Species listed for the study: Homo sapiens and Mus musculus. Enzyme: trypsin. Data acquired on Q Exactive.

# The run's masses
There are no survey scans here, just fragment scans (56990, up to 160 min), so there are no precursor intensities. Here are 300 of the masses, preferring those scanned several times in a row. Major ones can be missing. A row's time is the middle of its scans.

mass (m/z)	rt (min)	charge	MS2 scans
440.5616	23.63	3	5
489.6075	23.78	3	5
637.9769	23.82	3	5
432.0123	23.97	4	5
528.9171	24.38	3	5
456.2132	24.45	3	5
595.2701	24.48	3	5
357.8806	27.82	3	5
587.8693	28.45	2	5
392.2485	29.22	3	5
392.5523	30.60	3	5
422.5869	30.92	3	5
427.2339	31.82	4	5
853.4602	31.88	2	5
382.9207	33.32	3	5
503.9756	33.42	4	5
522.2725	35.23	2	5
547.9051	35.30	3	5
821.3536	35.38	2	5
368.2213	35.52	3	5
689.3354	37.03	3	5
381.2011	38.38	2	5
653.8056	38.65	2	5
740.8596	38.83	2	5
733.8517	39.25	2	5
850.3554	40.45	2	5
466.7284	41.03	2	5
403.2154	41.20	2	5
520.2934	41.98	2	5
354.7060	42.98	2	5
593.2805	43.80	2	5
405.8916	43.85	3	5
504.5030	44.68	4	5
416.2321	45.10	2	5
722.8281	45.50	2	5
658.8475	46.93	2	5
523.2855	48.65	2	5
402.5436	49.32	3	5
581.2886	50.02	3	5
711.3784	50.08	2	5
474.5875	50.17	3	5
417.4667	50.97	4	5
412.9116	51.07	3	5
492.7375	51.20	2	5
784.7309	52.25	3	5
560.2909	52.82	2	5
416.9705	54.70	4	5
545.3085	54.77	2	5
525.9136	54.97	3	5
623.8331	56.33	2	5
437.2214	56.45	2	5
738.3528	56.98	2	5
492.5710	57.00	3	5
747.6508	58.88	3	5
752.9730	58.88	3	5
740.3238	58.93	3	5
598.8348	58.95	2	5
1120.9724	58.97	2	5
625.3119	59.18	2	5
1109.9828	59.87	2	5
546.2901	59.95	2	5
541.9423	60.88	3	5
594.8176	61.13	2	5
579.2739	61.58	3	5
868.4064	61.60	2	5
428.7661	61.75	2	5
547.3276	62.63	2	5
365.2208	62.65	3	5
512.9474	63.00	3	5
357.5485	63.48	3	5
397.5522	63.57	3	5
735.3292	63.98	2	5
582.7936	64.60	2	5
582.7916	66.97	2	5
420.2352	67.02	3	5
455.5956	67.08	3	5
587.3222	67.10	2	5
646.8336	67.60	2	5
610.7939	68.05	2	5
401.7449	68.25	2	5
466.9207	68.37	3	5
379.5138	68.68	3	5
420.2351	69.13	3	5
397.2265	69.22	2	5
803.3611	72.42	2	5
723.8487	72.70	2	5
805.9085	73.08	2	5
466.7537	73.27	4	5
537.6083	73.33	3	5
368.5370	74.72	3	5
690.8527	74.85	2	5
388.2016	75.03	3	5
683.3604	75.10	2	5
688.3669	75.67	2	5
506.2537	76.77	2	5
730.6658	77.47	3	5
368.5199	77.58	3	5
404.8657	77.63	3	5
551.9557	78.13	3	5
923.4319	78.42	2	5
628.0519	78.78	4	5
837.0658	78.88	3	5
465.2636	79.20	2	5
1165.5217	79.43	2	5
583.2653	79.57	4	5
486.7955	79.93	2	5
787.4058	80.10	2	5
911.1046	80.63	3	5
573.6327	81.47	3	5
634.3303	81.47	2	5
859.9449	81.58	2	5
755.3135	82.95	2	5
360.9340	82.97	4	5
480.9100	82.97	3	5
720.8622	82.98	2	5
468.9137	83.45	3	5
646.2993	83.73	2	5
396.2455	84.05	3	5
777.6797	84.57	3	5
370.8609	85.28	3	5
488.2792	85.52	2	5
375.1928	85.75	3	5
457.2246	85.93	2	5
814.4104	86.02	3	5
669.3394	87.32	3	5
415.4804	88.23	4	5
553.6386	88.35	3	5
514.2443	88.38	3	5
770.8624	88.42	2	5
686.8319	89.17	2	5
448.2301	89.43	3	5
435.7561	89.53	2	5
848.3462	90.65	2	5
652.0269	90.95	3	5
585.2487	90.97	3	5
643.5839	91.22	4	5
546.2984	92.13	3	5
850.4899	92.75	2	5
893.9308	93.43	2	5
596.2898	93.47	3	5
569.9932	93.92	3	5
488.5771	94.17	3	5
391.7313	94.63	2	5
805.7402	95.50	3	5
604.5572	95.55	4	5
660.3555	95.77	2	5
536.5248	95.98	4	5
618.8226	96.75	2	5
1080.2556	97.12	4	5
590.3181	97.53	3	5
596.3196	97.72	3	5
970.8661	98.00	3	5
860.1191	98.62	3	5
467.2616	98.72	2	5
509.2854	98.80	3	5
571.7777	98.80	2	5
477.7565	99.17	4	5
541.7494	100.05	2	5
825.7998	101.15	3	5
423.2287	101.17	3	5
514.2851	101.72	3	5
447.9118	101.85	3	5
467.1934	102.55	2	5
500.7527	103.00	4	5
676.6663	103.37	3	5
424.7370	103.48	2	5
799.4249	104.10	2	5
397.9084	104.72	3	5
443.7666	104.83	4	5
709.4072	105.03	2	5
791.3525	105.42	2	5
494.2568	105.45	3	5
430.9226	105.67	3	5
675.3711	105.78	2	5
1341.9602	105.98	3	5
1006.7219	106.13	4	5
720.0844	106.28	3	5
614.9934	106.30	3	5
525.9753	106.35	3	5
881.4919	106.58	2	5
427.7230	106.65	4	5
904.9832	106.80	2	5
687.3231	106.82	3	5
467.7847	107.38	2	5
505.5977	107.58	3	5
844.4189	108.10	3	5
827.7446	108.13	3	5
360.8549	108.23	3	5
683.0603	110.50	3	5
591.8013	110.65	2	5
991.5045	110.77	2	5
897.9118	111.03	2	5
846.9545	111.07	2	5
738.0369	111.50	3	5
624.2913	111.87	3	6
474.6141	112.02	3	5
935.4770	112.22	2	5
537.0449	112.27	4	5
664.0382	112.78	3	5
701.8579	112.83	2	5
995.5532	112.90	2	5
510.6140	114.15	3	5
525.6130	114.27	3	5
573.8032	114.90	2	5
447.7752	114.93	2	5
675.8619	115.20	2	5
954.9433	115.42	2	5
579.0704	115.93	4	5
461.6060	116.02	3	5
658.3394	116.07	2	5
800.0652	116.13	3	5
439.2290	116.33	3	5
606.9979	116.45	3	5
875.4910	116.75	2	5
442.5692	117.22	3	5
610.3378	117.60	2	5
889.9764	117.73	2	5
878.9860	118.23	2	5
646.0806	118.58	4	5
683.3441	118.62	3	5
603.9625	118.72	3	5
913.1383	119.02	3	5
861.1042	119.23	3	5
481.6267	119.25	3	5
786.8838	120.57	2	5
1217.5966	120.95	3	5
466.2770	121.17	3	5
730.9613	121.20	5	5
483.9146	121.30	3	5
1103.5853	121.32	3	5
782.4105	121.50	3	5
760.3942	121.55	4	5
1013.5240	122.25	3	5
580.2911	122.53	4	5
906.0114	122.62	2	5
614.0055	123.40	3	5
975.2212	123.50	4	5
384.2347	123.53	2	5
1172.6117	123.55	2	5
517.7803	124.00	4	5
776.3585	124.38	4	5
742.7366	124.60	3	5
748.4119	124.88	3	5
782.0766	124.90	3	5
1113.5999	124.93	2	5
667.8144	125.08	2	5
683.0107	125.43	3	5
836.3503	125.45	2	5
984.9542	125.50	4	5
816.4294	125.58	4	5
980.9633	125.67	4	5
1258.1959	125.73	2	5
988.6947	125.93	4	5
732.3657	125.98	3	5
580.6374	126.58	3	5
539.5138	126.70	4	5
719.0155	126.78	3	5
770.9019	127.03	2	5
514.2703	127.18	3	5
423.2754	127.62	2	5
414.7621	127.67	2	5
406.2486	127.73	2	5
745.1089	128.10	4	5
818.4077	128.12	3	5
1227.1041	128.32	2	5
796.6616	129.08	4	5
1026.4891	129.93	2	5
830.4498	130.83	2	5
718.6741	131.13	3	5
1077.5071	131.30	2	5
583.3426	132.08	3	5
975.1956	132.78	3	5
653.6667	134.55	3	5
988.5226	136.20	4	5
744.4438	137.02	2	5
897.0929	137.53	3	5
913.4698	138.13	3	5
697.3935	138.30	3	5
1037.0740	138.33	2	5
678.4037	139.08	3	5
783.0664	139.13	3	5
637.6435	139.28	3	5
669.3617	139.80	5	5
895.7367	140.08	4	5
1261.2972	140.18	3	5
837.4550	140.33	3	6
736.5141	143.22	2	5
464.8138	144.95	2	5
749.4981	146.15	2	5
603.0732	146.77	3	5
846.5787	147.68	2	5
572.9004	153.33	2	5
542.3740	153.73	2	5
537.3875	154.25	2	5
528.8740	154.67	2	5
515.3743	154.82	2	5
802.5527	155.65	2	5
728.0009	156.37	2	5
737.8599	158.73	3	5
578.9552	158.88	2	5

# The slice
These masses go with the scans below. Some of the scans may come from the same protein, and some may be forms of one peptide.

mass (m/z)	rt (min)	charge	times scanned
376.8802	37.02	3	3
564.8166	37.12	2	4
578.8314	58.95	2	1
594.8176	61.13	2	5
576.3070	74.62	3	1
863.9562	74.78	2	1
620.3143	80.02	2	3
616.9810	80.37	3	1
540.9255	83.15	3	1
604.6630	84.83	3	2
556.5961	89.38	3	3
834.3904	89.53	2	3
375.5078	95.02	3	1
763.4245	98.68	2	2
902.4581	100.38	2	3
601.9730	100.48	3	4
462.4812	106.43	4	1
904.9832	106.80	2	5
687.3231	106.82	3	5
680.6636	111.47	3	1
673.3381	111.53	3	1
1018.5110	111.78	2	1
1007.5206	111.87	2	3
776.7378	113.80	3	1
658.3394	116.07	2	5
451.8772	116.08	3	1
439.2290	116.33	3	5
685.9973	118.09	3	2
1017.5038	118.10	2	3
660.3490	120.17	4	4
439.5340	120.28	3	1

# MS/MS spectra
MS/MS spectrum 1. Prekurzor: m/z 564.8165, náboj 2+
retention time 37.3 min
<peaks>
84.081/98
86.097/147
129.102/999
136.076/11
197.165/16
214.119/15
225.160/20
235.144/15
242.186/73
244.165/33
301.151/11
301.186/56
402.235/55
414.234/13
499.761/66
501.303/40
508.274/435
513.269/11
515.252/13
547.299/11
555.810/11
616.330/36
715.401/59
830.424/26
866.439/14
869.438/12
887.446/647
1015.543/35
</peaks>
Peak labels:
244.165 → y2+ +PK
301.186 → y3+ +G
402.235 → y4+ +T
501.303 → y5+ +V
616.330 → y6+ +D
715.401 → y7+ +V
830.424 → y8+ +D
887.446 → y9+ +G
1015.543 → y10+ +K
508.274 → y10++
242.186 → b2+ +IK
414.234 → b4+ +GD
129.102 → y1-H2O+
869.438 → y9-H2O+
499.761 → y10-NH3++
225.160 → b2-NH3+
555.810 → precursor-H2O++
301.151 → internal KGD
84.081 → imm(K-NH3)
86.097 → imm(L/I)
Proposed peptide: IKGDVDVTGPK
ID confidence: 0.98
Alternatives: -
From: Neuroblast differentiation-associated protein AHNAK (AHNAK, Q09666)

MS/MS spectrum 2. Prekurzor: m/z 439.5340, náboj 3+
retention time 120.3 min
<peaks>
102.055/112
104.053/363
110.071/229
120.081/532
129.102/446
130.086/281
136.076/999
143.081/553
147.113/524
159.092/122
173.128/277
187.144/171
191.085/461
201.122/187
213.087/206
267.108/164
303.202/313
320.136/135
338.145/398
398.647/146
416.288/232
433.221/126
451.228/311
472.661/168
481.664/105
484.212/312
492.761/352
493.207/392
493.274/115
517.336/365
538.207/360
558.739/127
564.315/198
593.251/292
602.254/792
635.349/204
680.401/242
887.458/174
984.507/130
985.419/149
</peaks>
Peak labels:
147.113 → y1+ +K
985.419 → y8+
558.739 → y9++ +M
602.254 → y10++ +S
201.122 → b2+ +IS
129.102 → y1-H2O+
130.086 → y1-NH3+
484.212 → y8-H2O++
593.251 → y10-H2O++
173.128 → a2+
104.053 → imm(M)
120.081 → imm(F)
Proposed peptide: ISMPDVDFNLK + a calcium ion in place of two protons (+37.947 Da) (site open)
ID confidence: 0.40
Alternatives: -
From: Neuroblast differentiation-associated protein AHNAK (AHNAK, Q09666), if the peptide is right

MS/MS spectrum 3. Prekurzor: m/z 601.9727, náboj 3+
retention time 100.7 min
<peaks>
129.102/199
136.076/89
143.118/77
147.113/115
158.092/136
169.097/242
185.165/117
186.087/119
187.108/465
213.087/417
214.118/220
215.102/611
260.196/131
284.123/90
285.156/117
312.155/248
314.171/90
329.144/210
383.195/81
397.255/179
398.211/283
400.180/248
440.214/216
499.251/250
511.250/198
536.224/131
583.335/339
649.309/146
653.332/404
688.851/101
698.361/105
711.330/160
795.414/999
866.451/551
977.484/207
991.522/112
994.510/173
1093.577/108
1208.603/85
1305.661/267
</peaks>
Peak labels:
147.113 → y1+ +K
260.196 → y2+ +L
397.255 → y3+ +H
583.335 → y4+ +W
698.361 → y5+ +D
795.414 → y6+ +P
398.211 → y6++
866.451 → y7+ +A
994.510 → y8+ +Q
1093.577 → y9+ +V
1208.603 → y10+ +D
1305.661 → y11+ +P
653.332 → y11++
688.851 → y12++ +A
215.102 → b2+ +VD
314.171 → b3+ +V
499.251 → b5+ +NA
711.330 → b7+ +PD
129.102 → y1-H2O+
977.484 → y8-NH3+
187.108 → a2+
158.092 → internal NA-CO
169.097 → internal AP
186.087 → internal NA
213.087 → internal PD
214.118 → internal VN
284.123 → internal APD
285.156 → internal VNA
312.155 → internal PDV
329.144 → internal DVN
383.195 → internal APDV
400.180 → internal DVNA
440.214 → internal PDVQ
511.250 → internal PDVQA
536.224 → internal PDWH
649.309 → internal PDWHL
Proposed peptide: VDVNAPDVQAPDWHLK
ID confidence: 0.99
Alternatives: -
From: Neuroblast differentiation-associated protein AHNAK (AHNAK, Q09666)

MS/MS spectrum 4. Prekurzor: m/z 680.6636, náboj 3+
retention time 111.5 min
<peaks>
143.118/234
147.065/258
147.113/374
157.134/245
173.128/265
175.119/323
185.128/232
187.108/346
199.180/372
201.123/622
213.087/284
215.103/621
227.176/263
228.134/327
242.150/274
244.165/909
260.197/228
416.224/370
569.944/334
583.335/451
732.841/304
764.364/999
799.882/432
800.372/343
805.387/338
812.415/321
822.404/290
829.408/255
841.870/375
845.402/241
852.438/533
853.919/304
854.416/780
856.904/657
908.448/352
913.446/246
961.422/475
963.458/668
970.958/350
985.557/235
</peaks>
Peak labels:
147.113 → y1+ +K
260.197 → y2+ +L
583.335 → y4+ +WH
852.438 → y7+ +GPD
764.364 → y13++
799.882 → y14++ +A
856.904 → y15++ +N
913.446 → y16++ +I
970.958 → y17++ +D
215.103 → b2+ +VD
961.422 → b9+
187.108 → a2+
213.087 → internal PD
228.134 → internal IN
Proposed peptide: VDINAPDVDVQGPDWHLK with a sodium ion in place of a proton (+21.982 Da); the site is not settled
ID confidence: 0.90
Alternatives: -
From: Neuroblast differentiation-associated protein AHNAK (AHNAK, Q09666)

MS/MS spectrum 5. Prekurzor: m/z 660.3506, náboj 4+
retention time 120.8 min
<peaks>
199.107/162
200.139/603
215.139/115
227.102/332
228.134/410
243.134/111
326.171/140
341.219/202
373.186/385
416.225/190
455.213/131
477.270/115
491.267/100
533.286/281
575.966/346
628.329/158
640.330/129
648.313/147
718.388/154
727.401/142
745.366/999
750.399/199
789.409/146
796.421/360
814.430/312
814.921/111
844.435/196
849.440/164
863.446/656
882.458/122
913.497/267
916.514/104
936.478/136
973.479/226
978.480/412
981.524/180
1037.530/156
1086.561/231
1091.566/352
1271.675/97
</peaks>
Peak labels:
533.286 → y4+
648.313 → y5+ +D
745.366 → y6+ +P
373.186 → y6++
844.435 → y7+ +V
973.479 → y8+ +E
1086.561 → y9+ +L
1271.675 → y11+ +GK
750.399 → y13++ +VE
814.921 → y14++ +E
863.446 → y15++ +P
575.966 → y15+++
628.329 → b6+
727.401 → b7+ +V
814.430 → b8+ +S
913.497 → b9+ +V
199.107 → b4-NH3++
796.421 → b8-H2O+
200.139 → internal NI-CO
215.139 → internal LE-CO
227.102 → internal PE
228.134 → internal NI
243.134 → internal LE
326.171 → internal VPE
455.213 → internal PEVE
640.330 → internal PEVEGK
Proposed peptide: IKGDVDVSVPEVEGKLEVPDMNIR
ID confidence: 0.99
Alternatives: -
From: Neuroblast differentiation-associated protein AHNAK (AHNAK, Q09666)

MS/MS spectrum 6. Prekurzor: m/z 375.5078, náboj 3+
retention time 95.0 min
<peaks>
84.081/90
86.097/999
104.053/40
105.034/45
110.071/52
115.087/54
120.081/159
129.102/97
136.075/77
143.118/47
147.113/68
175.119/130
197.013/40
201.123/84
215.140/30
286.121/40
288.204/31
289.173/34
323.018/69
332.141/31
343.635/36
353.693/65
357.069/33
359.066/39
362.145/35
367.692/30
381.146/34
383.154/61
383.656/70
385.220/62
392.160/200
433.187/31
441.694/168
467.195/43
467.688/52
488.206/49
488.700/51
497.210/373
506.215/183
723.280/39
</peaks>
Peak labels:
175.119 → y1+ +R
288.204 → y2+ +I
343.635 → y5++ +D[+37.9469]MN
392.160 → y6++ +P
441.694 → y7++ +V
506.215 → y8++ +E
385.220 → y3-NH3+
383.154 → y6-H2O++
497.210 → y8-H2O++
215.140 → a2+
86.097 → imm(L/I)
104.053 → imm(M)
Proposed peptide: LEVPDMNIR with a calcium ion in place of two protons (+37.947 Da) (unlocalised)
ID confidence: 0.90
Alternatives: -
From: Neuroblast differentiation-associated protein AHNAK (AHNAK, Q09666)

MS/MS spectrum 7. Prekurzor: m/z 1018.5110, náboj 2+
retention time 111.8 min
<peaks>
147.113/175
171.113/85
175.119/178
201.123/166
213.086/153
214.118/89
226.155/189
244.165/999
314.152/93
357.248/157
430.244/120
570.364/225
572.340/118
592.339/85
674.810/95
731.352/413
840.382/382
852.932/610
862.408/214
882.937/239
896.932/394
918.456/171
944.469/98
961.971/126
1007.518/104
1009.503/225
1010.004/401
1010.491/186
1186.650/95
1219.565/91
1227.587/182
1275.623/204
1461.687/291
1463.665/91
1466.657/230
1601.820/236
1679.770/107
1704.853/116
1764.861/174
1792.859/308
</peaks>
Peak labels:
147.113 → y1+ +K
244.165 → y2+ +P
357.248 → y3+ +L
570.364 → y5+ +VN
1275.623 → y12+
1704.853 → y16+
852.932 → y16++
918.456 → y17++ +M
961.971 → y18++ +S
201.123 → b2+ +IS
1466.657 → b14+
1679.770 → b16+ +VN
840.382 → b16++
1792.859 → b17+ +L
896.932 → b17++
226.155 → y2-H2O+
314.152 → b3-H2O+
1764.861 → a17+
1009.503 → precursor-H2O++
1010.004 → precursor-NH3++
214.118 → internal VN
430.244 → internal PGFK
Proposed peptide: ISMPGFKGEGPEVDVNLPK and a sodium ion in place of a proton (+21.982 Da), position not fixed by the fragments
ID confidence: 0.40
Alternatives: -
From: Neuroblast differentiation-associated protein AHNAK (AHNAK, Q09666), if the peptide is right

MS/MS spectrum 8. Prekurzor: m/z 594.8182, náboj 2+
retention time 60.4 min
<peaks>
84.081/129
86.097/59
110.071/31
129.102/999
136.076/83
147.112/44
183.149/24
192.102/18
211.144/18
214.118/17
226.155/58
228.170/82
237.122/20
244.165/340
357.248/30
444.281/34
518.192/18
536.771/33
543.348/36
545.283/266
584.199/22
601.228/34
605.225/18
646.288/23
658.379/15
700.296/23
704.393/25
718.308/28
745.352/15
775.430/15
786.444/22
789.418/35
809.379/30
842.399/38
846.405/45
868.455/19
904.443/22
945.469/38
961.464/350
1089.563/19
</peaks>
Peak labels:
147.112 → y1+ +K
244.165 → y2+ +P
444.281 → y4+ +TV
543.348 → y5+ +V
658.379 → y6+ +D
789.418 → y7+ +M
904.443 → y8+ +D
961.464 → y9+ +G
1089.563 → y10+ +K
545.283 → y10++
228.170 → b2+ +VK
646.288 → b6+
745.352 → b7+ +V
846.405 → b8+ +T
945.469 → b9+ +V
129.102 → y1-H2O+
226.155 → y2-H2O+
536.771 → y10-NH3++
211.144 → b2-NH3+
84.081 → imm(K-NH3)
Proposed peptide: VKGDMDVTVPK
ID confidence: 0.50
Alternatives: VKGDMDVSLPK (0.40)

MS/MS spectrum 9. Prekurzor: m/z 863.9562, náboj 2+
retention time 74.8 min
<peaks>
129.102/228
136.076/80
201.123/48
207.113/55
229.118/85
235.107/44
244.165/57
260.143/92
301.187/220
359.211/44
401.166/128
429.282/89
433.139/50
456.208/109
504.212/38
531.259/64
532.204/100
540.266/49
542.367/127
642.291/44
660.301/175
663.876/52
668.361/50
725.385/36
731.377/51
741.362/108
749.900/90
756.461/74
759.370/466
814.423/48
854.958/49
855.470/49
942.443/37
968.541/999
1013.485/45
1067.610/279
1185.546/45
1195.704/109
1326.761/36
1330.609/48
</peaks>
Peak labels:
244.165 → y2+ +PK
301.187 → y3+ +G
429.282 → y4+ +K
542.367 → y5+ +I
756.461 → y7+ +VD
968.541 → y9+ +PD
1067.610 → y10+ +V
1195.704 → y11+ +K
663.876 → y12++ +M
749.900 → y14++ +GD
814.423 → y15++ +E
229.118 → b2+ +VE
401.166 → b4+ +GD
532.204 → b5+ +M
660.301 → b6+ +K
759.370 → b7+ +V
1185.546 → b11+
129.102 → y1-H2O+
642.291 → b6-H2O+
741.362 → b7-H2O+
201.123 → a2+
504.212 → a5+
731.377 → a7+
854.958 → precursor-H2O++
260.143 → internal MK
359.211 → internal MKV
433.139 → internal EGDM
540.266 → internal PDVDI
668.361 → internal PDVDIK
Proposed peptide: VEGDMKVPDVDIKGPK
ID confidence: 0.99
Alternatives: -
From: Neuroblast differentiation-associated protein AHNAK (AHNAK, Q09666)

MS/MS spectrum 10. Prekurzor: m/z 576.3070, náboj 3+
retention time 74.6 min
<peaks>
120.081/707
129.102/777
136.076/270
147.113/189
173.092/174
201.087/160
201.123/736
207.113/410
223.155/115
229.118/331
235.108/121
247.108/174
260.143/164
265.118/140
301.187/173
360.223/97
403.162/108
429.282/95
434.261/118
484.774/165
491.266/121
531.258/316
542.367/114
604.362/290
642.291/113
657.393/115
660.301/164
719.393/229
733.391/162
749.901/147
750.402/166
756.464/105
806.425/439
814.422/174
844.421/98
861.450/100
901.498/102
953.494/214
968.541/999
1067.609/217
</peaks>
Same neutral mass as scan 9, at another charge and at about the same time. The peaks in common include scan 9's y3+, y4+, y5+, y7+, y9+, y10+, y14++ and y15++.
Peak labels:
147.113 → y1+ +K
301.187 → y3+ +GP
429.282 → y4+ +K
542.367 → y5+ +I
657.393 → y6+ +D
756.464 → y7+ +V
968.541 → y9+ +PD
484.774 → y9++
1067.609 → y10+ +V
749.901 → y14++
814.422 → y15++ +E
229.118 → b2+ +VE
660.301 → b6+
129.102 → y1-H2O+
642.291 → b6-H2O+
201.123 → a2+
750.402 → y14++ M+1
Proposed peptide: VEGDMKVPDVDIKGPK
ID confidence: 0.99
Alternatives: -
From: Neuroblast differentiation-associated protein AHNAK (AHNAK, Q09666)
Looks chimeric with: EAFSDGITSVK, charge 2, m/z 577.29; its peaks: b2+ 201.087, y4+ 434.261, y7+ 719.393, y8+ 806.425, y9+ 953.494

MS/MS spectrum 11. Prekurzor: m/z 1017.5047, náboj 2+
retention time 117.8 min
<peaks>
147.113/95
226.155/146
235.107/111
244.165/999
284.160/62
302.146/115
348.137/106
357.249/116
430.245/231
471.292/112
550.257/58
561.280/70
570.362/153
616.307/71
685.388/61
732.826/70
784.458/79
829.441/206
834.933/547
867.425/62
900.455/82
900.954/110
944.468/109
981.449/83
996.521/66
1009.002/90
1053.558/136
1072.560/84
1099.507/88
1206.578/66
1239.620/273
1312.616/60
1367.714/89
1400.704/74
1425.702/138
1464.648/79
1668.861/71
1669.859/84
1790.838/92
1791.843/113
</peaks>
Peak labels:
147.113 → y1+ +K
244.165 → y2+ +P
357.249 → y3+ +L
471.292 → y4+ +N
570.362 → y5+ +V
685.388 → y6+ +D
784.458 → y7+ +V
1053.558 → y10+ +GPD
1239.620 → y12+ +GE
1367.714 → y13+ +K
1668.861 → y16+ +PGF
834.933 → y16++
900.455 → y17++ +M
235.107 → b2+ +FS
981.449 → b9+
1464.648 → b14+
732.826 → b14++
1790.838 → b17+ +VNL
226.155 → y2-H2O+
348.137 → b3-H2O+
430.245 → internal PGFK
616.307 → internal PGFKGE
900.954 → y17++ M+1
1669.859 → y16+ M+1
1791.843 → b17+ M+1
Proposed peptide: FSMPGFKGEGPDVDVNLPK
ID confidence: 0.99
Alternatives: -
From: Neuroblast differentiation-associated protein AHNAK (AHNAK, Q09666)
Looks chimeric with: TSIFWNDVKDPVSIEER, charge 2, m/z 1018.01; its peaks: y7+ 829.441, y8+ 944.468, y9+ 1072.560, b10+ 1206.578, y12+ 1400.704

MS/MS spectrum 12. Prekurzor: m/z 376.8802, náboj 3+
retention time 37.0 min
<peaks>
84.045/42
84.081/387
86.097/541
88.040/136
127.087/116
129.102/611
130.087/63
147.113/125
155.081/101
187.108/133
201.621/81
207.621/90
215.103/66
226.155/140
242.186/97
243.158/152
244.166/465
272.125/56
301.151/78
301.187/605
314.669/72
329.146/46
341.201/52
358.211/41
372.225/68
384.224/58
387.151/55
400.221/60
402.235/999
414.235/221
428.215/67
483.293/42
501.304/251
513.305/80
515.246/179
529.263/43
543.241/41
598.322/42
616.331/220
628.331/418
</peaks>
Same neutral mass as scan 1, at another charge and at about the same time. The peaks in common include that scan's b2+, b4+, y2+, y3+, y4+, y5+ and y6+.
Peak labels:
147.113 → y1+ +K
244.166 → y2+ +P
301.187 → y3+ +G
402.235 → y4+ +T
201.621 → y4++
501.304 → y5+ +V
616.331 → y6+ +D
242.186 → b2+ +IK
414.235 → b4+ +GD
207.621 → b4++
513.305 → b5+ +V
628.331 → b6+ +D
314.669 → b6++
129.102 → y1-H2O+
130.087 → y1-NH3+
226.155 → y2-H2O+
384.224 → y4-H2O+
483.293 → y5-H2O+
598.322 → y6-H2O+
127.087 → internal GP-CO
155.081 → internal GP
187.108 → internal DV-CO
215.103 → internal DV
272.125 → internal GDV
301.151 → internal KGD
387.151 → internal GDVD
400.221 → internal KGDV
84.081 → imm(K-NH3)
86.097 → imm(L/I)
88.040 → imm(D)
Proposed peptide: IKGDVDVTGPK
ID confidence: 0.90
Alternatives: IKGDVDVSAPK (0.05)
From: Neuroblast differentiation-associated protein AHNAK (AHNAK, Q09666)

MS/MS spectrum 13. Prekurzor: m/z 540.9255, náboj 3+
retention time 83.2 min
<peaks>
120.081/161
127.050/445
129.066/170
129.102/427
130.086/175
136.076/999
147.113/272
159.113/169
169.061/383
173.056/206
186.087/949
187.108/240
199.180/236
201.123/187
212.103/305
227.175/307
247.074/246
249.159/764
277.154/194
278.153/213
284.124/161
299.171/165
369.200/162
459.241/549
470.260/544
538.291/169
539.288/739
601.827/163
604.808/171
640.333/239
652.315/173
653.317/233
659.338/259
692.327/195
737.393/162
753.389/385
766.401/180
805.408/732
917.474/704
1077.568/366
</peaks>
Peak labels:
147.113 → y1+ +K
278.153 → y2+ +M
692.327 → y6+
917.474 → y8+ +PK
459.241 → y8++
601.827 → y11++ +VSV
659.338 → y12++ +D
173.056 → b2+ +GD
129.102 → y1-H2O+
130.086 → y1-NH3+
640.333 → internal PKVEGE
Proposed peptide: GDMDVSVPKVEGEMK
ID confidence: 0.99
Alternatives: -
From: Neuroblast differentiation-associated protein AHNAK (AHNAK, Q09666)

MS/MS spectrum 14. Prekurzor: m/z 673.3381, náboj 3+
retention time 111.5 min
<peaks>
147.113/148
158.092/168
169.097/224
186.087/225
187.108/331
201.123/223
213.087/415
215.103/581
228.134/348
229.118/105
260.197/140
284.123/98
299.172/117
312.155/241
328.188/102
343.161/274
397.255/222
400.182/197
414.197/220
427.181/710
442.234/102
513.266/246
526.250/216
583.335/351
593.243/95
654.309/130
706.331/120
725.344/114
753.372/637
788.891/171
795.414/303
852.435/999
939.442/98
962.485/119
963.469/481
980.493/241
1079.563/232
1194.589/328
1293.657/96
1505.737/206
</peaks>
Against scan 4, this peptide measures about 21.98 Da lighter. The peaks in common include that scan's b2+, y1+, y2+, y4+ and y7+. Moved by the same mass, divided by the ion's charge: scan 4's b9+ to 939.442, y13++ to 753.372, y14++ to 788.891.
Peak labels:
147.113 → y1+ +K
260.197 → y2+ +L
397.255 → y3+ +H
583.335 → y4+ +W
795.414 → y6+ +PD
852.435 → y7+ +G
980.493 → y8+ +Q
1079.563 → y9+ +V
1194.589 → y10+ +D
1293.657 → y11+ +V
1505.737 → y13+ +PD
753.372 → y13++
788.891 → y14++ +A
215.103 → b2+ +VD
328.188 → b3+ +I
442.234 → b4+ +N
513.266 → b5+ +A
725.344 → b7+ +PD
939.442 → b9+ +VD
962.485 → y8-H2O+
963.469 → y8-NH3+
187.108 → a2+
158.092 → internal NA-CO
169.097 → internal AP
186.087 → internal NA
201.123 → internal DI-CO
213.087 → internal PD
228.134 → internal IN
229.118 → internal DI
284.123 → internal APD
299.172 → internal INA
312.155 → internal PDV
343.161 → internal DIN
400.182 → internal DVQG
414.197 → internal DINA
427.181 → internal PDVD
526.250 → internal PDVDV
654.309 → internal PDVDVQ
Proposed peptide: VDINAPDVDVQGPDWHLK
ID confidence: 0.99
Alternatives: -
From: Neuroblast differentiation-associated protein AHNAK (AHNAK, Q09666)

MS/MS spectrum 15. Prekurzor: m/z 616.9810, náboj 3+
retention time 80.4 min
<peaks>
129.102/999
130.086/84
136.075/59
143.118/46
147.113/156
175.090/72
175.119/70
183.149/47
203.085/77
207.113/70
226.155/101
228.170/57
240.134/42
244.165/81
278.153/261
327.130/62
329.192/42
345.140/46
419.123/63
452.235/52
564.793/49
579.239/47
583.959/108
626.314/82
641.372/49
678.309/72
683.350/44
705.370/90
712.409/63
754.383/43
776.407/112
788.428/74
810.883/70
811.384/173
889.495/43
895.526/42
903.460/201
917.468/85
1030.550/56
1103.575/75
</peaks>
Peak labels:
147.113 → y1+ +K
278.153 → y2+ +M
579.239 → y5+ +EGD
678.309 → y6+ +V
903.460 → y8+ +PK
452.235 → y8++
1103.575 → y10+ +SL
810.883 → y15++
228.170 → b2+ +VK
129.102 → y1-H2O+
130.086 → y1-NH3+
419.123 → internal GDMD
626.314 → internal PKVEGD
811.384 → y15++ M+1
Proposed peptide: VKGDMDVSLPKVEGDMK via the M+1 peak
ID confidence: 0.90
Alternatives: -
From: Neuroblast differentiation-associated protein AHNAK (AHNAK, Q09666)

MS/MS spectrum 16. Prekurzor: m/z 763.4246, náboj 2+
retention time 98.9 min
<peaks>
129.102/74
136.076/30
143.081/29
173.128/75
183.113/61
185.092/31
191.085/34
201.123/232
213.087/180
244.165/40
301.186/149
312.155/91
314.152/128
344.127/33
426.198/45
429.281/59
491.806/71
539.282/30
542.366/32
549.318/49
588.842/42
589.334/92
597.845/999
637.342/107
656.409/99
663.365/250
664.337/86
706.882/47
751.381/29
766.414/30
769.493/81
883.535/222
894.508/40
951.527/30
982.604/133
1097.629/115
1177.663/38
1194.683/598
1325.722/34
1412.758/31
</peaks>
Peak labels:
244.165 → y2+ +PK
301.186 → y3+ +G
429.281 → y4+ +K
542.366 → y5+ +L
656.409 → y6+ +N
769.493 → y7+ +L
883.535 → y8+ +N
982.604 → y9+ +V
491.806 → y9++
1097.629 → y10+ +D
549.318 → y10++
1194.683 → y11+ +P
597.845 → y11++
1325.722 → y12+ +M
663.365 → y12++
1412.758 → y13+ +S
706.882 → y13++
201.123 → b2+ +IS
129.102 → y1-H2O+
1177.663 → y11-NH3+
588.842 → y11-H2O++
589.334 → y11-NH3++
183.113 → b2-H2O+
314.152 → b3-H2O+
173.128 → a2+
185.092 → internal PD-CO
213.087 → internal PD
312.155 → internal PDV
344.127 → internal MPD
426.198 → internal PDVN
539.282 → internal PDVNL
Proposed peptide: ISMPDVNLNLKGPK
ID confidence: 0.99
Alternatives: -
From: Neuroblast differentiation-associated protein AHNAK (AHNAK, Q09666)

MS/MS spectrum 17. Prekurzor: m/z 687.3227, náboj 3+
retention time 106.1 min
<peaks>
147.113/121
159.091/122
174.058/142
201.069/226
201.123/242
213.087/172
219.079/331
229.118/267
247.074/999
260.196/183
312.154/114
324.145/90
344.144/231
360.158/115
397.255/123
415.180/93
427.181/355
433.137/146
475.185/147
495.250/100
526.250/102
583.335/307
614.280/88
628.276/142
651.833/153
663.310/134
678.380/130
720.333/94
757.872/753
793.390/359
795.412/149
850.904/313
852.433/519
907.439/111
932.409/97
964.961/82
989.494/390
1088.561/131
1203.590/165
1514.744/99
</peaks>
Peak labels:
147.113 → y1+ +K
260.196 → y2+ +L
397.255 → y3+ +H
583.335 → y4+ +W
795.412 → y6+ +PD
852.433 → y7+ +G
989.494 → y8+ +H
495.250 → y8++
1088.561 → y9+ +V
1203.590 → y10+ +D
651.833 → y11++ +V
1514.744 → y13+ +PD
757.872 → y13++
793.390 → y14++ +A
850.904 → y15++ +D
907.439 → y16++ +I
964.961 → y17++ +D
247.074 → b2+ +MD
360.158 → b3+ +I
475.185 → b4+ +D
219.079 → a2+
201.123 → internal DI-CO
213.087 → internal PD
229.118 → internal DI
312.154 → internal PDV
324.145 → internal WH
344.144 → internal DID
415.180 → internal DIDA
427.181 → internal PDVD
526.250 → internal PDVDV
663.310 → internal PDVDVH
159.091 → imm(W)
Proposed peptide: MDIDAPDVDVHGPDWHLK
ID confidence: 0.99
Alternatives: -
From: Neuroblast differentiation-associated protein AHNAK (AHNAK, Q09666)

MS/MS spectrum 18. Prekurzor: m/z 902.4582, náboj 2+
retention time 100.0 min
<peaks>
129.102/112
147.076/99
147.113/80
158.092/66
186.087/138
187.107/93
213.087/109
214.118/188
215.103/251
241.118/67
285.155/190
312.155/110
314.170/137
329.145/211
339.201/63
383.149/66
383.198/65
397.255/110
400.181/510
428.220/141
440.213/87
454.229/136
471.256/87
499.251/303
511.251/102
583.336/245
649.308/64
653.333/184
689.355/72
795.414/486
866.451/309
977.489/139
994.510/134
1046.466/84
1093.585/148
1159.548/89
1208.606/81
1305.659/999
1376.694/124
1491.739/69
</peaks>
The same neutral mass as scan 3, at another charge. Recurring here: that scan's y4+, y6+, y7+, y8+, y9+, y10+, y11+ and y11++.
Peak labels:
147.113 → y1+ +K
397.255 → y3+ +HL
583.336 → y4+ +W
795.414 → y6+ +PD
866.451 → y7+ +A
994.510 → y8+ +Q
1093.585 → y9+ +V
1208.606 → y10+ +D
1305.659 → y11+ +P
653.333 → y11++
1376.694 → y12+ +A
215.103 → b2+ +VD
314.170 → b3+ +V
499.251 → b5+ +NA
129.102 → y1-H2O+
977.489 → y8-NH3+
187.107 → a2+
471.256 → a5+
158.092 → internal NA-CO
186.087 → internal NA
213.087 → internal PD
214.118 → internal VN
285.155 → internal VNA
312.155 → internal PDV
329.145 → internal DVN
400.181 → internal DVNA
440.213 → internal PDVQ
511.251 → internal PDVQA
649.308 → internal PDWHL
Proposed peptide: VDVNAPDVQAPDWHLK
ID confidence: 0.99
Alternatives: -
From: Neuroblast differentiation-associated protein AHNAK (AHNAK, Q09666)

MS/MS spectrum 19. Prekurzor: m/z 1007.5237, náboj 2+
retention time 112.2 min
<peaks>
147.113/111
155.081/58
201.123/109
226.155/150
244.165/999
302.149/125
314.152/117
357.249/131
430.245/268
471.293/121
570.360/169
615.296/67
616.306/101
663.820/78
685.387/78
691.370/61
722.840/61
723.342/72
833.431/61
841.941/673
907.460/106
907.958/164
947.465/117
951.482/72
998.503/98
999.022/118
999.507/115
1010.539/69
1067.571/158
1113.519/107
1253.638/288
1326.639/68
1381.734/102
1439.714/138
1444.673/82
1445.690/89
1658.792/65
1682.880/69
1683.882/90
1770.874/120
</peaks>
Peak labels:
147.113 → y1+ +K
244.165 → y2+ +P
357.249 → y3+ +L
471.293 → y4+ +N
570.360 → y5+ +V
685.387 → y6+ +D
1067.571 → y10+
1253.638 → y12+ +GE
1381.734 → y13+ +K
691.370 → y13++
1682.880 → y16+ +PGF
841.941 → y16++
907.460 → y17++ +M
201.123 → b2+ +IS
947.465 → b9+
1444.673 → b14+
722.840 → b14++
1770.874 → b17+ +VNL
226.155 → y2-H2O+
833.431 → y16-NH3++
314.152 → b3-H2O+
615.296 → b6-H2O+
155.081 → internal PG
302.149 → internal PGF
430.245 → internal PGFK
616.306 → internal PGFKGE
723.342 → b14++ M+1
907.958 → y17++ M+1
1683.882 → y16+ M+1
Proposed peptide: ISMPGFKGEGPEVDVNLPK
ID confidence: 0.99
Alternatives: -
From: Neuroblast differentiation-associated protein AHNAK (AHNAK, Q09666)

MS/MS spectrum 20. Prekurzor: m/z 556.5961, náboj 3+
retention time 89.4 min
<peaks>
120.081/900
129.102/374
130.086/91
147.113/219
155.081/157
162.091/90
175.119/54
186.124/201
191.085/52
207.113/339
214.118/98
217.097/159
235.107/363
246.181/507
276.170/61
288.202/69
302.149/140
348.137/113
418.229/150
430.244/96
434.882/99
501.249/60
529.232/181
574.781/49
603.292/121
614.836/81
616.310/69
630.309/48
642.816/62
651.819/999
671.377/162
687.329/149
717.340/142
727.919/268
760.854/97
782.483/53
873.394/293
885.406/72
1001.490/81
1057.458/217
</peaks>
Peak labels:
147.113 → y1+ +K
246.181 → y2+ +V
418.229 → y4+ +GD
630.309 → y6+ +PD
687.329 → y7+ +G
873.394 → y9+ +GE
1001.490 → y10+ +K
501.249 → y10++
574.781 → y11++ +F
603.292 → y12++ +G
651.819 → y13++ +P
434.882 → y13+++
717.340 → y14++ +M
760.854 → y15++ +S
235.107 → b2+ +FS
129.102 → y1-H2O+
130.086 → y1-NH3+
642.816 → y13-H2O++
217.097 → b2-H2O+
348.137 → b3-H2O+
207.113 → a2+
155.081 → internal PG
186.124 → internal KG
276.170 → internal FK
302.149 → internal PGF
430.244 → internal PGFK
616.310 → internal PGFKGE
120.081 → imm(F)
Proposed peptide: FSMPGFKGEGPDGDVK
ID confidence: 0.99
Alternatives: -
From: Neuroblast differentiation-associated protein AHNAK (AHNAK, Q09666)

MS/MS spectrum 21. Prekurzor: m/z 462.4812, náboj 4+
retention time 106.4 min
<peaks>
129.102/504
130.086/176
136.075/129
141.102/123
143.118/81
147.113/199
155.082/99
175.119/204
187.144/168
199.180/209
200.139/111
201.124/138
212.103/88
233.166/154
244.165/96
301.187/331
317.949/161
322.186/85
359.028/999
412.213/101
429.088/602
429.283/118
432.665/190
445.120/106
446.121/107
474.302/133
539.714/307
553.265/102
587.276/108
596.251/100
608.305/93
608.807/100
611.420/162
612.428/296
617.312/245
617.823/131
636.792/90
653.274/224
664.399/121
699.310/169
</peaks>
Peak labels:
147.113 → y1+ +K
244.165 → y2+ +P
301.187 → y3+ +G
429.283 → y4+ +K
617.312 → y11++
129.102 → y1-H2O+
130.086 → y1-NH3+
608.305 → y11-H2O++
141.102 → a2+
608.807 → y11-H2O++ M+1
Proposed peptide: APNISMPDVDLNLKGPK with a calcium ion in place of two protons (+37.947 Da); the site is not settled
ID confidence: 0.40
Alternatives: -
From: Neuroblast differentiation-associated protein AHNAK (AHNAK, Q09666), if the peptide is right

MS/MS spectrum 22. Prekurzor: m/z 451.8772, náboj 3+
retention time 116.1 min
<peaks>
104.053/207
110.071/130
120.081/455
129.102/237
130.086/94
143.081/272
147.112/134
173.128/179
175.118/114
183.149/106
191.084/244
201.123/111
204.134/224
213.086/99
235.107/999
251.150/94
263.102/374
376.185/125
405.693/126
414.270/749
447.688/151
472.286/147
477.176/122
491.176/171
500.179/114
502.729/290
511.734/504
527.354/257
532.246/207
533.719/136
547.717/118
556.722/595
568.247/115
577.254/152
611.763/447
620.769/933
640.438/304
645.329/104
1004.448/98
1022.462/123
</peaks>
Peak labels:
147.112 → y1+ +K
405.693 → y6++
1022.462 → y8+ +PD
511.734 → y8++
577.254 → y9++ +M
620.769 → y10++ +S
201.123 → b2+ +IS
547.717 → b9++
129.102 → y1-H2O+
130.086 → y1-NH3+
1004.448 → y8-H2O+
502.729 → y8-H2O++
568.247 → y9-H2O++
611.763 → y10-H2O++
173.128 → a2+
213.086 → internal PD
235.107 → internal DF-CO
251.150 → internal LH
263.102 → internal DF
104.053 → imm(M)
110.071 → imm(H)
120.081 → imm(F)
Proposed peptide: ISMPDFDLHLK plus a calcium ion in place of two protons (+37.947 Da), site not determined
ID confidence: 0.90
Alternatives: -
From: Neuroblast differentiation-associated protein AHNAK (AHNAK, Q09666)

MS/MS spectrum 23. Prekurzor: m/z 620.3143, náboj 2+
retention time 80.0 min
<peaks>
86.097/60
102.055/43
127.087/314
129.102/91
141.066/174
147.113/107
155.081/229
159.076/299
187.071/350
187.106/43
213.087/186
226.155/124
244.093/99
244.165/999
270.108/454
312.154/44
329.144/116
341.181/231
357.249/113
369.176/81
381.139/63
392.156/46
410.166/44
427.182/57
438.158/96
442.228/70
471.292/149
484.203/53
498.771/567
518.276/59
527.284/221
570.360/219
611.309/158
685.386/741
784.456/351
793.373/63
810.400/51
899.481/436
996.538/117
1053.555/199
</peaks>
Against scan 11, this peptide measures about 794.38 Da lighter. Recurring here: that scan's y1+, y2+, y3+, y4+, y5+, y6+, y7+ and y10+. Shifted by that mass: that scan's b9+ to 187.071 (b2+ here).
Peak labels:
147.113 → y1+ +K
244.165 → y2+ +P
357.249 → y3+ +L
471.292 → y4+ +N
570.360 → y5+ +V
685.386 → y6+ +D
784.456 → y7+ +V
899.481 → y8+ +D
996.538 → y9+ +P
498.771 → y9++
1053.555 → y10+ +G
527.284 → y10++
187.071 → b2+ +GE
244.093 → b3+ +G
129.102 → y1-H2O+
226.155 → y2-H2O+
518.276 → y10-H2O++
438.158 → b5-H2O+
159.076 → a2+
611.309 → precursor-H2O++
127.087 → internal GP-CO
155.081 → internal GP
213.087 → internal PD
270.108 → internal GPD
312.154 → internal PDV
329.144 → internal DVN
369.176 → internal GPDV
427.182 → internal PDVD
442.228 → internal DVNL
86.097 → imm(L/I)
102.055 → imm(E)
Proposed peptide: GEGPDVDVNLPK
ID confidence: 0.99
Alternatives: -
From: Neuroblast differentiation-associated protein AHNAK (AHNAK, Q09666)

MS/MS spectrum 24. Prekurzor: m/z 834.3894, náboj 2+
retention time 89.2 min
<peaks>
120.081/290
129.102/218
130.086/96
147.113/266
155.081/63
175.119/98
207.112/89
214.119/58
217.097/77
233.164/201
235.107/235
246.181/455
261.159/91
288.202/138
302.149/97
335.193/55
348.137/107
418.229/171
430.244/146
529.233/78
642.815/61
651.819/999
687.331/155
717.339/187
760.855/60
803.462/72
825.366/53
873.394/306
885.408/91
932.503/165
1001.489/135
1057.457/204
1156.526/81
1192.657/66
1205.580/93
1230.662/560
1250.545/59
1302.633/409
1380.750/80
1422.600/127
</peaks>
Same neutral mass as scan 20, at another charge and at about the same time. The peaks in common include scan 20's y2+, y4+, y7+, y9+, y10+, y13++, y14++ and y15++.
Peak labels:
147.113 → y1+ +K
246.181 → y2+ +V
418.229 → y4+ +GD
687.331 → y7+ +GPD
873.394 → y9+ +GE
1001.489 → y10+ +K
1205.580 → y12+ +GF
1302.633 → y13+ +P
651.819 → y13++
717.339 → y14++ +M
760.855 → y15++ +S
235.107 → b2+ +FS
1250.545 → b12+
1422.600 → b14+ +GD
129.102 → y1-H2O+
130.086 → y1-NH3+
642.815 → y13-H2O++
217.097 → b2-H2O+
348.137 → b3-H2O+
207.112 → a2+
155.081 → internal PG
302.149 → internal PGF
430.244 → internal PGFK
120.081 → imm(F)
Proposed peptide: FSMPGFKGEGPDGDVK
ID confidence: 0.99
Alternatives: -
From: Neuroblast differentiation-associated protein AHNAK (AHNAK, Q09666)

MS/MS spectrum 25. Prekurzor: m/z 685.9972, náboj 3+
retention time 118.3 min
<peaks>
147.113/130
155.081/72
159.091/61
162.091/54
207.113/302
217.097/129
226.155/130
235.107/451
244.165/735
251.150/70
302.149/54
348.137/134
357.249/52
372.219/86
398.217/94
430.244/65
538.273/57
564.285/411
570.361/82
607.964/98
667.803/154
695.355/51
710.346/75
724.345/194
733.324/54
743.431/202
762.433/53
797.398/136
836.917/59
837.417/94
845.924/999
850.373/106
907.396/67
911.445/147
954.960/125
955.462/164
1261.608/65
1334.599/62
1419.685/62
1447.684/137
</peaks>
Relative to scan 11, this peptide measures about 21.97 Da heavier. The peaks in common include that scan's b2+, y1+, y2+, y3+ and y5+. Shifted by that mass, divided by the ion's charge: scan 11's y12+ to 1261.608, y16++ to 845.924, y17++ to 911.445.
Peak labels:
147.113 → y1+ +K
244.165 → y2+ +P
357.249 → y3+ +L
570.361 → y5+ +VN
538.273 → y10++
1261.608 → y12+ +GE
695.355 → y13++ +K
797.398 → y15++ +GF
845.924 → y16++ +P
564.285 → y16+++
911.445 → y17++ +M
607.964 → y17+++
954.960 → y18++ +S
235.107 → b2+ +FS
850.373 → b16++
226.155 → y2-H2O+
836.917 → y16-H2O++
837.417 → y16-NH3++
217.097 → b2-H2O+
348.137 → b3-H2O+
207.113 → a2+
155.081 → internal PG
302.149 → internal PGF
430.244 → internal PGFK
955.462 → y18++ M+1
Proposed peptide: FSMPGFKGEGPDVDVNLPK with a sodium ion in place of a proton (+21.982 Da); the site is not settled
ID confidence: 0.90
Alternatives: -
From: Neuroblast differentiation-associated protein AHNAK (AHNAK, Q09666)

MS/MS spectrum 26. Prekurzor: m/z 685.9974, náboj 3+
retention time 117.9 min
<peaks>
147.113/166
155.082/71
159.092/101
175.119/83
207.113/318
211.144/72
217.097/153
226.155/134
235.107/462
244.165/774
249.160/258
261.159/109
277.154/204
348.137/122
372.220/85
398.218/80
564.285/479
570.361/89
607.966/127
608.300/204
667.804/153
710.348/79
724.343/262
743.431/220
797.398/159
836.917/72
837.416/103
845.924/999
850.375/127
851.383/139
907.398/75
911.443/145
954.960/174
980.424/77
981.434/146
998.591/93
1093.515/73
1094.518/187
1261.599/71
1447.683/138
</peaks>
The same precursor as scan 25 and at about the same time. A modification may sit on another residue here, which would move the fragments between the two sites. Recurring here: that scan's y5+, y12+, y15++, y16++, y16+++, y17++, y17+++ and y18++.
Peak labels:
147.113 → y1+ +K
244.165 → y2+ +P
570.361 → y5+ +VNL
1261.599 → y12+
797.398 → y15++ +GFK
845.924 → y16++ +P
564.285 → y16+++
911.443 → y17++ +M
607.966 → y17+++
954.960 → y18++ +S
235.107 → b2+ +FS
850.375 → b16++
226.155 → y2-H2O+
836.917 → y16-H2O++
837.416 → y16-NH3++
217.097 → b2-H2O+
348.137 → b3-H2O+
207.113 → a2+
155.082 → internal PG
211.144 → internal LP
608.300 → y17+++ M+1
Proposed peptide: FSMPGFKGEGPDVDVNLPK with a sodium ion in place of a proton (+21.982 Da); the site is not settled
ID confidence: 0.90
Alternatives: -
From: Neuroblast differentiation-associated protein AHNAK (AHNAK, Q09666)

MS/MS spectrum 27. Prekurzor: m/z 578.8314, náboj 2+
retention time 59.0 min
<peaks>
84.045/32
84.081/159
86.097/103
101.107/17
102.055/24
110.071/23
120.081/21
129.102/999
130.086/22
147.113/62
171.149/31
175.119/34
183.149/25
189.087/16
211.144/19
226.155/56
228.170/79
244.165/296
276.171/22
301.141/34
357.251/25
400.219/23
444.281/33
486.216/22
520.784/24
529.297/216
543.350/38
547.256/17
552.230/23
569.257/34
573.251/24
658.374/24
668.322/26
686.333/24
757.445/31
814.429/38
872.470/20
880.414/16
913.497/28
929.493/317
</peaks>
Peak labels:
147.113 → y1+ +K
244.165 → y2+ +P
444.281 → y4+ +TV
543.350 → y5+ +V
658.374 → y6+ +D
757.445 → y7+ +V
872.470 → y8+ +D
929.493 → y9+ +G
529.297 → y10++ +K
228.170 → b2+ +VK
400.219 → b4+ +GD
814.429 → b8+
913.497 → b9+ +V
129.102 → y1-H2O+
130.086 → y1-NH3+
226.155 → y2-H2O+
520.784 → y10-NH3++
211.144 → b2-NH3+
84.081 → imm(K-NH3)
101.107 → imm(K)
Proposed peptide: VKGDVDVTVPK
ID confidence: 0.50
Alternatives: VKGDVDVSLPK (0.35)

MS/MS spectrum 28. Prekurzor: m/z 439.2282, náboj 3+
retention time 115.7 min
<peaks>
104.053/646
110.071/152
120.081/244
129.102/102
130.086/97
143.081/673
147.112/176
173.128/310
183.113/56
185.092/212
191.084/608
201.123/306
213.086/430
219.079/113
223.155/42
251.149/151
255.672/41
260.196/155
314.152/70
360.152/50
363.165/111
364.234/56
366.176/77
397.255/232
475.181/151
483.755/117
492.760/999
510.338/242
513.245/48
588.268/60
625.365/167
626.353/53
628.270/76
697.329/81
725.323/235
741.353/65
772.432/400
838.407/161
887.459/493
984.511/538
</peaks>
Compared with scan 22, this peptide measures about 37.95 Da lighter. Shared peaks include scan 22's b2+ and y1+. Moved by the same mass, divided by the ion's charge: that scan's y8+ to 984.511, y8++ to 492.760.
Peak labels:
147.112 → y1+ +K
260.196 → y2+ +L
397.255 → y3+ +H
510.338 → y4+ +L
255.672 → y4++
625.365 → y5+ +D
772.432 → y6+ +F
887.459 → y7+ +D
984.511 → y8+ +P
492.760 → y8++
201.123 → b2+ +IS
129.102 → y1-H2O+
130.086 → y1-NH3+
483.755 → y8-H2O++
183.113 → b2-H2O+
314.152 → b3-H2O+
173.128 → a2+
185.092 → internal PD-CO
191.084 → internal SM-CO
213.086 → internal PD
219.079 → internal SM
223.155 → internal LH-CO
251.149 → internal LH
360.152 → internal PDF
364.234 → internal LHL
366.176 → internal DLH
475.181 → internal PDFD
513.245 → internal FDLH
588.268 → internal PDFDL
725.323 → internal PDFDLH
104.053 → imm(M)
110.071 → imm(H)
120.081 → imm(F)
Proposed peptide: ISMPDFDLHLK
ID confidence: 0.99
Alternatives: -
From: Neuroblast differentiation-associated protein AHNAK (AHNAK, Q09666)

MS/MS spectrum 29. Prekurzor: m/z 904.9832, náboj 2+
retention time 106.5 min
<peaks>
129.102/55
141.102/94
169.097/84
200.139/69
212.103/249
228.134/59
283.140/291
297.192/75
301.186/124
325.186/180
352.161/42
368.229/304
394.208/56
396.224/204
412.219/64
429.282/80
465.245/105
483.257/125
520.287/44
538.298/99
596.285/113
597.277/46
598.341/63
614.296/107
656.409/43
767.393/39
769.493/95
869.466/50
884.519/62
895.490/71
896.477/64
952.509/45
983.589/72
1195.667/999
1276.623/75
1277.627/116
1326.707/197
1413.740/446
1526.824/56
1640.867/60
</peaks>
Peak labels:
301.186 → y3+ +GPK
429.282 → y4+ +K
656.409 → y6+ +NL
769.493 → y7+ +L
884.519 → y8+ +D
983.589 → y9+ +V
1195.667 → y11+ +PD
598.341 → y11++
1326.707 → y12+ +M
1413.740 → y13+ +S
1526.824 → y14+ +I
1640.867 → y15+ +N
869.466 → y16++ +P
169.097 → b2+ +AP
283.140 → b3+ +N
396.224 → b4+ +I
483.257 → b5+ +S
614.296 → b6+ +M
129.102 → y1-H2O+
465.245 → b5-H2O+
596.285 → b6-H2O+
141.102 → a2+
368.229 → a4+
896.477 → precursor-NH3++
200.139 → internal NI-CO
212.103 → internal PN
228.134 → internal NI
325.186 → internal PNI
412.219 → internal PNIS
Proposed peptide: APNISMPDVDLNLKGPK
ID confidence: 0.99
Alternatives: -
From: Neuroblast differentiation-associated protein AHNAK (AHNAK, Q09666)

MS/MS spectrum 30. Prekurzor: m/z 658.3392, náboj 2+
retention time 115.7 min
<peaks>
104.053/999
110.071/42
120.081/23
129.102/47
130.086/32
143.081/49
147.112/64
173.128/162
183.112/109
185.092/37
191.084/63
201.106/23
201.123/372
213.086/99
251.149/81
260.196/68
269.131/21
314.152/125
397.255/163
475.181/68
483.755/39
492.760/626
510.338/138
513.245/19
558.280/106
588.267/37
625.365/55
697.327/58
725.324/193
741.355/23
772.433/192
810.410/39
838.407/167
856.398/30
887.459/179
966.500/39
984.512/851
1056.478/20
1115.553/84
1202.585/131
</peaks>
Same neutral mass as scan 28, in a different charge state and at about the same time. Recurring here: scan 28's y2+, y3+, y4+, y5+, y6+, y7+, y8+ and y8++.
Peak labels:
147.112 → y1+ +K
260.196 → y2+ +L
397.255 → y3+ +H
510.338 → y4+ +L
625.365 → y5+ +D
772.433 → y6+ +F
887.459 → y7+ +D
984.512 → y8+ +P
492.760 → y8++
1115.553 → y9+ +M
558.280 → y9++
1202.585 → y10+ +S
201.123 → b2+ +IS
1056.478 → b9+
129.102 → y1-H2O+
130.086 → y1-NH3+
966.500 → y8-H2O+
483.755 → y8-H2O++
183.112 → b2-H2O+
314.152 → b3-H2O+
173.128 → a2+
185.092 → internal PD-CO
213.086 → internal PD
251.149 → internal LH
475.181 → internal PDFD
513.245 → internal FDLH
588.267 → internal PDFDL
725.324 → internal PDFDLH
104.053 → imm(M)
110.071 → imm(H)
120.081 → imm(F)
Proposed peptide: ISMPDFDLHLK
ID confidence: 0.99
Alternatives: -
From: Neuroblast differentiation-associated protein AHNAK (AHNAK, Q09666)

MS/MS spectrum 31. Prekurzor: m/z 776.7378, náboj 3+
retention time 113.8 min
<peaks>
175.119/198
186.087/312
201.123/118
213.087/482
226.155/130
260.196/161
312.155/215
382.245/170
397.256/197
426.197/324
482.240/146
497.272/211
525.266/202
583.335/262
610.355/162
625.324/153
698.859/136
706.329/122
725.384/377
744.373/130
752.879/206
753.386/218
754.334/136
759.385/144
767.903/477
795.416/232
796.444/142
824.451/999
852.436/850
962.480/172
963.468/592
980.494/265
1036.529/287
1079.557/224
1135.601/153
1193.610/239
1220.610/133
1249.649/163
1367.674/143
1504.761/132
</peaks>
Peak labels:
260.196 → y2+ +LK
397.256 → y3+ +H
583.335 → y4+ +W
795.416 → y6+ +PD
852.436 → y7+ +G
980.494 → y8+ +Q
1079.557 → y9+ +V
1193.610 → y10+ +N
1504.761 → y13+ +PDV
752.879 → y13++
382.245 → b4+
497.272 → b5+ +D
610.355 → b6+ +I
725.384 → b7+ +D
824.451 → b8+ +V
1036.529 → b10+ +PD
1135.601 → b11+ +V
1249.649 → b12+ +N
625.324 → b12++
962.480 → y8-H2O+
963.468 → y8-NH3+
482.240 → y8-NH3++
744.373 → y13-NH3++
186.087 → internal QG
213.087 → internal PD
226.155 → internal PK
312.155 → internal DVP
426.197 → internal PDVN
525.266 → internal PDVNV
753.386 → y13++ M+1
Proposed peptide: GPKVDIDVPDVNVQGPDWHLK
ID confidence: 0.99
Alternatives: -
From: Neuroblast differentiation-associated protein AHNAK (AHNAK, Q09666)

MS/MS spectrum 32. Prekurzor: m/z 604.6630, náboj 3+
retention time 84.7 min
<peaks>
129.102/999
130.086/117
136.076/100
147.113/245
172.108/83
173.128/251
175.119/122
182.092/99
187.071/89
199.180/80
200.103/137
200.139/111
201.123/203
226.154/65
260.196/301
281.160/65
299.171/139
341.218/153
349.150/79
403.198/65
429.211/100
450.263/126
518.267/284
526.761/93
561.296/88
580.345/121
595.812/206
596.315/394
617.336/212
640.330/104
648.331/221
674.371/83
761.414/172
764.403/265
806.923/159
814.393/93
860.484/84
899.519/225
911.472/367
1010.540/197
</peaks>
Peak labels:
147.113 → y1+ +K
260.196 → y2+ +L
674.371 → y6+
899.519 → y8+ +PK
450.263 → y8++
806.923 → y15++
200.139 → b2+ +AK
814.393 → b8+
129.102 → y1-H2O+
130.086 → y1-NH3+
640.330 → internal PKLEGD
Proposed peptide: AKGEVDVDVPKLEGDLK
ID confidence: 0.90
Alternatives: -
From: Neuroblast differentiation-associated protein AHNAK (AHNAK, Q09666)

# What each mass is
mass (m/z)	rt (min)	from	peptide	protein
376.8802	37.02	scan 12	IKGDVDVTGPK	AHNAK
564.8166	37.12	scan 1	IKGDVDVTGPK	AHNAK
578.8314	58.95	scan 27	VKGDVDVTVPK (uncertain)	-
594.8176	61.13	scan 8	VKGDMDVTVPK (only a guess)	-
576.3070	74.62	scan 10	VEGDMKVPDVDIKGPK	AHNAK
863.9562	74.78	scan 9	VEGDMKVPDVDIKGPK	AHNAK
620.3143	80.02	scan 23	GEGPDVDVNLPK	AHNAK
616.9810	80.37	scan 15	VKGDMDVSLPKVEGDMK via the M+1 peak	AHNAK
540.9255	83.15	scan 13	GDMDVSVPKVEGEMK	AHNAK
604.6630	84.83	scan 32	AKGEVDVDVPKLEGDLK	AHNAK
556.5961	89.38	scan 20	FSMPGFKGEGPDGDVK	AHNAK
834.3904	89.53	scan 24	FSMPGFKGEGPDGDVK	AHNAK
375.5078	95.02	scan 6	LEVPDMNIR, carrying a calcium ion in place of two protons (+37.947 Da) at an undetermined site	AHNAK
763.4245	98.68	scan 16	ISMPDVNLNLKGPK	AHNAK
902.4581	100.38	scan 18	VDVNAPDVQAPDWHLK	AHNAK
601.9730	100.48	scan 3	VDVNAPDVQAPDWHLK	AHNAK
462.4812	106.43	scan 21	APNISMPDVDLNLKGPK and a calcium ion in place of two protons (+37.947 Da), position not fixed by the fragments (only a guess)	AHNAK, if the peptide is right
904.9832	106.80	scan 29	APNISMPDVDLNLKGPK	AHNAK
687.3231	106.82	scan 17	MDIDAPDVDVHGPDWHLK	AHNAK
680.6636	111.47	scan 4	VDINAPDVDVQGPDWHLK + a sodium ion in place of a proton (+21.982 Da) (site open)	AHNAK
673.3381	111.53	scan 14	VDINAPDVDVQGPDWHLK	AHNAK
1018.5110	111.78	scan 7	ISMPGFKGEGPEVDVNLPK plus a sodium ion in place of a proton (+21.982 Da), site not determined (only a guess)	AHNAK, if the peptide is right
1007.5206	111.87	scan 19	ISMPGFKGEGPEVDVNLPK	AHNAK
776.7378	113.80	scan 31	GPKVDIDVPDVNVQGPDWHLK	AHNAK
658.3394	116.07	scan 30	ISMPDFDLHLK	AHNAK
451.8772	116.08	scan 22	ISMPDFDLHLK with a calcium ion in place of two protons (+37.947 Da); the site is not settled	AHNAK
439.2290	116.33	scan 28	ISMPDFDLHLK	AHNAK
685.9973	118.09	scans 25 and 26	FSMPGFKGEGPDVDVNLPK and a sodium ion in place of a proton (+21.982 Da), position not fixed by the fragments	AHNAK
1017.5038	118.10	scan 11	FSMPGFKGEGPDVDVNLPK	AHNAK
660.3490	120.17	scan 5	IKGDVDVSVPEVEGKLEVPDMNIR	AHNAK
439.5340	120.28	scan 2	ISMPDVDFNLK and a calcium ion in place of two protons (+37.947 Da), position not fixed by the fragments (only a guess)	AHNAK, if the peptide is right

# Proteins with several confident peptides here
- Scans 1, 3, 4, 5, 6, 9, 10, 11, 12, 13, 14, 15, 16, 17, 18, 19, 20, 22, 23, 24, 25, 26, 28, 29, 30, 31 and 32: 18 peptides of Neuroblast differentiation-associated protein AHNAK (AHNAK, Q09666). These scans cover residues 1669-1683, 2030-2047, 2184-2197, 2400-2416, 2450-2490, 2494-2509, 2579-2589, 2646-2661, 2781-2792, 2849-2859, 2873-2893, 3030-3048, 3105-3149 and 3158-3176 of its 5890 residues. Scans 2, 7 and 21 may belong here too.